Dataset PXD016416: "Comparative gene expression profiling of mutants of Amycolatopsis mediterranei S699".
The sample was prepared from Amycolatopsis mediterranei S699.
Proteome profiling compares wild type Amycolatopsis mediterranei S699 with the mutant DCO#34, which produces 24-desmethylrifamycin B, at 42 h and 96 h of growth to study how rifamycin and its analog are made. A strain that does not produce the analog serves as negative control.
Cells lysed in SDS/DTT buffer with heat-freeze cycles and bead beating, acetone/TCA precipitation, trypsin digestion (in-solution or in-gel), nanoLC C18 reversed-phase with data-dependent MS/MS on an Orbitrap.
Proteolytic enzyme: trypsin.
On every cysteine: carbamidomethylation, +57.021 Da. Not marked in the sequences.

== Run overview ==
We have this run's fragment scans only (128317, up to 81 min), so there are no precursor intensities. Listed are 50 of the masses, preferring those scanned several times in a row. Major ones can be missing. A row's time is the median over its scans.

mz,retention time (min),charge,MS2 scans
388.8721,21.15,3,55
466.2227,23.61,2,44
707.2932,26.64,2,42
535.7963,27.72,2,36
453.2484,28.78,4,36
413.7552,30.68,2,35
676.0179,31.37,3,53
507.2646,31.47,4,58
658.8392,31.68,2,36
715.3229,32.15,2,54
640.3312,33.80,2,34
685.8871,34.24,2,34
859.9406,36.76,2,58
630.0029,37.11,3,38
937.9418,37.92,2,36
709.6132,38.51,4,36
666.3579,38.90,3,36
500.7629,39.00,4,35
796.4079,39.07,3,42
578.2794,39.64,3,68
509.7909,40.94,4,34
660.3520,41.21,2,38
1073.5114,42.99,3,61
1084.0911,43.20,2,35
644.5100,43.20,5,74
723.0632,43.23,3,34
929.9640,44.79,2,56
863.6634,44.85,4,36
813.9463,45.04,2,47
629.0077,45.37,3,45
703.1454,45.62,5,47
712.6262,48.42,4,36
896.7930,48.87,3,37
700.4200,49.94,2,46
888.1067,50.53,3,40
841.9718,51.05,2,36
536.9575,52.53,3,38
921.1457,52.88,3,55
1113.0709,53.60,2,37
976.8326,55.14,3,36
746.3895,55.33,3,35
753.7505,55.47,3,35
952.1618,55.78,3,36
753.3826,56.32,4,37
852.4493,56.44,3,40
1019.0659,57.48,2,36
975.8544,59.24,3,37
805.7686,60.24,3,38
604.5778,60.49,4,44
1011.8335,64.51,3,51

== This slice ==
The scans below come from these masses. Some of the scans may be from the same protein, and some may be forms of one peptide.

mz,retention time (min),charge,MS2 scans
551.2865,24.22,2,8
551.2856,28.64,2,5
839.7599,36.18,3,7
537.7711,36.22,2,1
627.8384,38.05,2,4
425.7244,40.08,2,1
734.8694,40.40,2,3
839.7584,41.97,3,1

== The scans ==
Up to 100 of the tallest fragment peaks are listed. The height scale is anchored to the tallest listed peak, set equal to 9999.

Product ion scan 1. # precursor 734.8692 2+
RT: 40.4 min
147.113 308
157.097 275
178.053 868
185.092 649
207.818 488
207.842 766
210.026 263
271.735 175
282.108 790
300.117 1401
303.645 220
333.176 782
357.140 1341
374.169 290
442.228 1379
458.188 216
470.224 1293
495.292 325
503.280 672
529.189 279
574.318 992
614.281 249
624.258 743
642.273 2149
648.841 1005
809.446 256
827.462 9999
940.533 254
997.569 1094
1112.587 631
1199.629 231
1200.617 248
Fragment matches:
147.11: y1
157.10: internal-GV
185.09: internal-PS
282.11: internal-DPS-H2O
300.12: internal-DPS
333.18: y3
357.14: b4
470.22: internal-PSDGL
495.29: internal-PGVAGI
503.28: y5
529.19: b6
574.32: y6
614.28: a7
624.26: b7-H2O
642.27: b7
648.84: y14++
809.45: y9-H2O
827.46: y9
997.57: y11
1112.59: y12
1199.63: y13
Top candidate: GDPSDGLPGVAGIGEK (0.99)

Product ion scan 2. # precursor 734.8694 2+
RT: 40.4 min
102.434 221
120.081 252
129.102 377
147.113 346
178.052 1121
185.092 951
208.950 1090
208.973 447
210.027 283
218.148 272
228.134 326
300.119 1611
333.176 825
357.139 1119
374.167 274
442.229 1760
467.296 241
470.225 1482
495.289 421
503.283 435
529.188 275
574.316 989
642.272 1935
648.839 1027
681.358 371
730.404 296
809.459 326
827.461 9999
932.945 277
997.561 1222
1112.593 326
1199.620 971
The same precursor as scan 1 and at about the same time. Shared peaks include that scan's y3, y5, y6, y9, y11, y12, y13 and y14++.
Fragment matches:
129.10: y1-H2O
147.11: y1
185.09: internal-PS
228.13: internal-GVA
300.12: internal-DPS
333.18: y3
357.14: b4
470.23: internal-PSDGL
495.29: internal-PGVAGI
503.28: y5
529.19: b6
574.32: y6
642.27: b7
648.84: y14++
730.40: y8
809.46: y9-H2O
827.46: y9
997.56: y11
1112.59: y12
1199.62: y13
Top candidate: GDPSDGLPGVAGIGEK (0.99)

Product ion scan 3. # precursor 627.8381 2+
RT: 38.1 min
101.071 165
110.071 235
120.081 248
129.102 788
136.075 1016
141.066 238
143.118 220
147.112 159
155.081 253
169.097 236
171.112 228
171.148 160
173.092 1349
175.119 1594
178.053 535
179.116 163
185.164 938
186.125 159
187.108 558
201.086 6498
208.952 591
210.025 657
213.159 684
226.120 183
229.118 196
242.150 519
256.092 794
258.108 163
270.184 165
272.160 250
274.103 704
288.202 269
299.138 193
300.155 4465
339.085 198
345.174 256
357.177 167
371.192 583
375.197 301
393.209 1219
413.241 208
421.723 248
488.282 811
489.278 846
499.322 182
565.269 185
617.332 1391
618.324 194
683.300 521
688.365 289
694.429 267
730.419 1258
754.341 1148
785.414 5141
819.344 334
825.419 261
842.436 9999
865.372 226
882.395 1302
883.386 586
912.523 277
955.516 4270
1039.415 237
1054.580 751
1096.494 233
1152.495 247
Fragment matches:
143.12: internal-LG-CO
155.08: internal-GP
169.10: internal-PA
171.11: internal-LG
173.09: a2
175.12: y1
185.16: internal-VL-CO
201.09: b2
213.16: internal-VL
226.12: internal-GPA
229.12: internal-EV
272.16: a3
300.16: b3
375.20: y3
393.21: y7++
413.24: b4
421.72: y8++
488.28: y4
617.33: y5
688.37: y6
785.41: y7
825.42: y8-NH3
842.44: y8
955.52: y9
1054.58: y10
Top candidate: AEVLGPAEIAER (0.99)

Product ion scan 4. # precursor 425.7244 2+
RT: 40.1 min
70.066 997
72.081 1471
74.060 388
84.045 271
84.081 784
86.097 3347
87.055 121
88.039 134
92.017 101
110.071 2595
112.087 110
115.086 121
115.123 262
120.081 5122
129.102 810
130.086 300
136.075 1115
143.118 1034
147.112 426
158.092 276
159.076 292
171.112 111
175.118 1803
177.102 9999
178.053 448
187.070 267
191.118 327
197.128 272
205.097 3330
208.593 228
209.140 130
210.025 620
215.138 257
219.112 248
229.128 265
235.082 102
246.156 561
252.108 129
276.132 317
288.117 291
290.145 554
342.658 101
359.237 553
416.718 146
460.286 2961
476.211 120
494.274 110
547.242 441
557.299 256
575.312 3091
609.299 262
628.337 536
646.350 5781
Fragment matches:
74.06: imm T
86.10: imm L/I
88.04: imm D
112.09: imm R-NH3
120.08: imm F
158.09: y1-NH3
159.08: internal-AD-CO
175.12: y1
177.10: a2
187.07: internal-AD
191.12: internal-FA-CO
197.13: internal-TI-H2O
205.10: b2
215.14: internal-TI
219.11: internal-FA
229.13: y2-NH3
246.16: y2
276.13: b3
288.12: internal-ADT
359.24: y3
416.72: precursor-H2O++
460.29: y4
557.30: y5-H2O
575.31: y5
628.34: y6-H2O
646.35: y6
Top candidate: GFADTIAR (0.99)

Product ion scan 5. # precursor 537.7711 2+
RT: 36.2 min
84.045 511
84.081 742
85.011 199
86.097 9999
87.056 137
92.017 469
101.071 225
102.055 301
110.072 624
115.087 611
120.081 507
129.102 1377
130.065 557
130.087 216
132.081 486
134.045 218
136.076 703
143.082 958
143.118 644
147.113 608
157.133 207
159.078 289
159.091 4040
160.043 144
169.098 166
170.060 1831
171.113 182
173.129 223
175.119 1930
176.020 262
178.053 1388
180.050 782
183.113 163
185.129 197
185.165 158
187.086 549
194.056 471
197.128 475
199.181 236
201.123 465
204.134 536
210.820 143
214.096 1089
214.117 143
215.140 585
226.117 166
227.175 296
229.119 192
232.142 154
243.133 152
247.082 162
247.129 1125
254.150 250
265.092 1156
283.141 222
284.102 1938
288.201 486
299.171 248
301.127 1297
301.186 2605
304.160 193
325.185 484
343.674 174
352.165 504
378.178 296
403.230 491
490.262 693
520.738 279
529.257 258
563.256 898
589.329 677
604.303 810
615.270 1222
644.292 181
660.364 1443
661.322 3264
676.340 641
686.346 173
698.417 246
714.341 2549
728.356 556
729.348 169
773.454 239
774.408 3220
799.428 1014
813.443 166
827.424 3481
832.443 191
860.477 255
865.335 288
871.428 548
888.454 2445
Fragment matches:
84.05: imm E-H2O
86.10: imm L/I
87.06: imm N
102.06: imm E
143.12: internal-LG-CO
159.09: imm W
171.11: internal-LG
175.12: y1
201.12: internal-VE-CO
229.12: internal-VE
284.10: b2-NH3
301.13: b2
304.16: y2
403.23: y3
490.26: y4
529.26: precursor-NH3++
604.30: y5
644.29: y6-NH3
661.32: y6
774.41: y7
871.43: y8-NH3
888.45: y8
Top candidate: WNLGNSVER (0.99)
Further peaks fit a co-eluting peptide: AAASLAAEITR (2+), giving b2 143.08, b3 214.12, y5 589.33, y6 660.36, y7 773.45, y8 860.48

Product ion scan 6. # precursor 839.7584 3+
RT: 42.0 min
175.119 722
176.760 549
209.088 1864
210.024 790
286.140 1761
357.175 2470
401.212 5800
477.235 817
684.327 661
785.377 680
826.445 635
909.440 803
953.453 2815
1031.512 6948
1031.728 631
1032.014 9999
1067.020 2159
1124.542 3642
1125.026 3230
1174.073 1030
Fragment matches:
175.12: y1
286.14: internal-AVD
357.18: internal-VEQ
401.21: y3
477.24: y9++
684.33: y6
785.38: y7
953.45: y9
1031.51: y19++
1032.01: y19++ 13C
1067.02: y20++
1124.54: y21++
1174.07: y22++
Top candidate: VAVDAPVEQSRPDTVPATPADPER (0.90)

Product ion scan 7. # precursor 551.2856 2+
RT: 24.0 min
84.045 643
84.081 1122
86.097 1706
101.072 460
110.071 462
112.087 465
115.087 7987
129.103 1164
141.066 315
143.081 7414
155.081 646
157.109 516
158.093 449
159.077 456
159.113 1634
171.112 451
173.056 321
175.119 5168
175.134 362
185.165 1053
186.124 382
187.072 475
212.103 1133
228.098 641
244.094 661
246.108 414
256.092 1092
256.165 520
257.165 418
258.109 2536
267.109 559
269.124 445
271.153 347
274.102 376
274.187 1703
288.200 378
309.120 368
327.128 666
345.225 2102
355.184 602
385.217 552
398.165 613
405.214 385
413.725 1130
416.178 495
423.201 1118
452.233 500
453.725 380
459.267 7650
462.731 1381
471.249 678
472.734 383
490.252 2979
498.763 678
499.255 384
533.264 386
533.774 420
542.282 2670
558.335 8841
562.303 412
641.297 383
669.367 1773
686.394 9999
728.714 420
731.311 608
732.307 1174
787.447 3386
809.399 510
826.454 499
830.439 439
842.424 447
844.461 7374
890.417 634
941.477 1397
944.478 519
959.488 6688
Fragment matches:
84.05: imm Q-NH3
101.07: imm Q
112.09: imm R-NH3
115.09: a2
141.07: internal-GT-H2O
143.08: b2
157.11: y1-H2O
158.09: y1-NH3
159.08: internal-GT
171.11: internal-AV
173.06: internal-DG
175.12: y1
187.07: internal-AD
244.09: internal-ADG
256.09: internal-DGT-H2O
258.11: b3
274.10: internal-DGT
274.19: y2
345.23: y3
385.22: y7-H2O++
398.17: b5-H2O
413.73: y8-H2O++
416.18: b5
459.27: y4
542.28: precursor-H2O++
558.34: y5
669.37: y6-NH3
686.39: y6
787.45: y7
826.45: y8-H2O
844.46: y8
941.48: y9-H2O
959.49: y9
Top candidate: AADGTQVNAVR (0.99)

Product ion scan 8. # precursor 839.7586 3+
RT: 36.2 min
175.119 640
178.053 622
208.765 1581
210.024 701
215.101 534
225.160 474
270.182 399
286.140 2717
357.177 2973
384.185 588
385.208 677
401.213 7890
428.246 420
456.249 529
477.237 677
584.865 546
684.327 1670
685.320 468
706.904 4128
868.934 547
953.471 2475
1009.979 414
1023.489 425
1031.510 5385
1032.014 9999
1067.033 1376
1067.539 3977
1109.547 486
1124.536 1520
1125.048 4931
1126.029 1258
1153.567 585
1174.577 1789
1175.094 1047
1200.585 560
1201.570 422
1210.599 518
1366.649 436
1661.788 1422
Same precursor as scan 6, but 6 min earlier. Recurring here: scan 6's y1, y3, y6, y9, y9++, y19++, y20++ and y21++.
Fragment matches:
175.12: y1
270.18: b3
286.14: internal-AVD
357.18: internal-VEQ
384.19: y3-NH3
385.21: b4
401.21: y3
456.25: b5
477.24: y9++
684.33: y6
868.93: y16++
953.47: y9
1031.51: y19++
1032.01: y19++ 13C
1067.03: y20++
1124.54: y21++
1153.57: y11
1200.59: y23-H2O++
Top candidate: VAVDAPVEQSRPDTVPATPADPER (0.90)

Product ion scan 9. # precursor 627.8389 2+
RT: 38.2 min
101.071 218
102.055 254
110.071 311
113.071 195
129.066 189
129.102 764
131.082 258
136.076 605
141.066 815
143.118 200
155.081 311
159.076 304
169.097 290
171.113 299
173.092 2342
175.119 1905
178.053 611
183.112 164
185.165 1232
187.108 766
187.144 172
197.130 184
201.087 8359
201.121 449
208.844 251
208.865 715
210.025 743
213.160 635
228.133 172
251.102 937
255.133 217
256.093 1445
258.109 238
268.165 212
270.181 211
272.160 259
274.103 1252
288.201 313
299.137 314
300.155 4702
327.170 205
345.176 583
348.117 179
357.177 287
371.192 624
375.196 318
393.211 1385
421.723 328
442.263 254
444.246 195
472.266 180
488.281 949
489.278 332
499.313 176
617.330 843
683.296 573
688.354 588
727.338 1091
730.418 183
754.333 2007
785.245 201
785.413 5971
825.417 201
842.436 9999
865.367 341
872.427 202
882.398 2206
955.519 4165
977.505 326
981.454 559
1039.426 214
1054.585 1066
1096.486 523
The same precursor as scan 3 and at about the same time. The peaks in common include scan 3's y5, y6, y7, y7++, y8, y8++, y9 and y10.
Fragment matches:
102.06: imm E
143.12: internal-LG-CO
155.08: internal-GP
169.10: internal-PA
171.11: internal-LG
173.09: a2
175.12: y1
185.17: internal-VL-CO
201.09: b2
213.16: internal-VL
268.17: internal-LGP
270.18: internal-VLG
272.16: a3
300.16: b3
375.20: y3
393.21: y7++
421.72: y8++
488.28: y4
617.33: y5
688.35: y6
785.41: y7
825.42: y8-NH3
842.44: y8
955.52: y9
1054.59: y10
Top candidate: AEVLGPAEIAER (0.99)

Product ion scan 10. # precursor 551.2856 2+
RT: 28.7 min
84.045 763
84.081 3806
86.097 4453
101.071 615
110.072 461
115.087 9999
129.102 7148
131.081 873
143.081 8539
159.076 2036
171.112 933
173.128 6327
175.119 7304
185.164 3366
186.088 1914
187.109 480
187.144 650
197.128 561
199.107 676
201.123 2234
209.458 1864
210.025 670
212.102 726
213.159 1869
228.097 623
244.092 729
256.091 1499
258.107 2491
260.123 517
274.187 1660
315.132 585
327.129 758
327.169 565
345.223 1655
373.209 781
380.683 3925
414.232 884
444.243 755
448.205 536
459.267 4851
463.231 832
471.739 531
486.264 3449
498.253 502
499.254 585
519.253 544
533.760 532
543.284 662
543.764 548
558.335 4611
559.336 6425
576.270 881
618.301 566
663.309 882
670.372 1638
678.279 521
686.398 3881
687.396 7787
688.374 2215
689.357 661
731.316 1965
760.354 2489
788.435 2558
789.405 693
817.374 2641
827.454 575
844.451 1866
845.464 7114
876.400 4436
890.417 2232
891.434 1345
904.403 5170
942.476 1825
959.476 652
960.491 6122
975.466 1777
Same precursor as scan 7, but 5 min later. Shared peaks include scan 7's y1, y2, y3, y4, y5, y6, y8 and y9.
Fragment matches:
84.05: imm Q-NH3
101.07: imm Q
115.09: a2
143.08: b2
175.12: y1
244.09: internal-ADG
258.11: b3
274.19: y2
315.13: b4
345.22: y3
459.27: y4
471.74: y9-NH3++
558.34: y5
686.40: y6
844.45: y8
959.48: y9
Top candidate: AADGTQVNAVR (0.99)

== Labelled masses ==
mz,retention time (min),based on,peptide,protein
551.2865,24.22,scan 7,AADGTQVNAVR,5'-3' exonuclease (A0A9R0UA96)
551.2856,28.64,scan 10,AADGTQVNAVR,5'-3' exonuclease (A0A9R0UA96)
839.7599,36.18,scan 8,VAVDAPVEQSRPDTVPATPADPER,5'-3' exonuclease (A0A9R0UA96)
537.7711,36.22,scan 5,WNLGNSVER,5'-3' exonuclease (A0A9R0UA96)
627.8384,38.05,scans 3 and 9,AEVLGPAEIAER,5'-3' exonuclease (A0A9R0UA96)
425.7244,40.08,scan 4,GFADTIAR,5'-3' exonuclease (A0A9R0UA96)
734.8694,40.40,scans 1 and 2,GDPSDGLPGVAGIGEK,5'-3' exonuclease (A0A9R0UA96)
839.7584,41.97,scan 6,VAVDAPVEQSRPDTVPATPADPER,5'-3' exonuclease (A0A9R0UA96)

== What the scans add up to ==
- Scans 1, 2, 3, 4, 5, 6, 7, 8, 9 and 10: 6 peptides of 5'-3' exonuclease (RAM_24810, A0A9R0UA96). These scans cover residues 27-45, 171-182, 202-217, 267-290 and 298-306 of its 314 residues.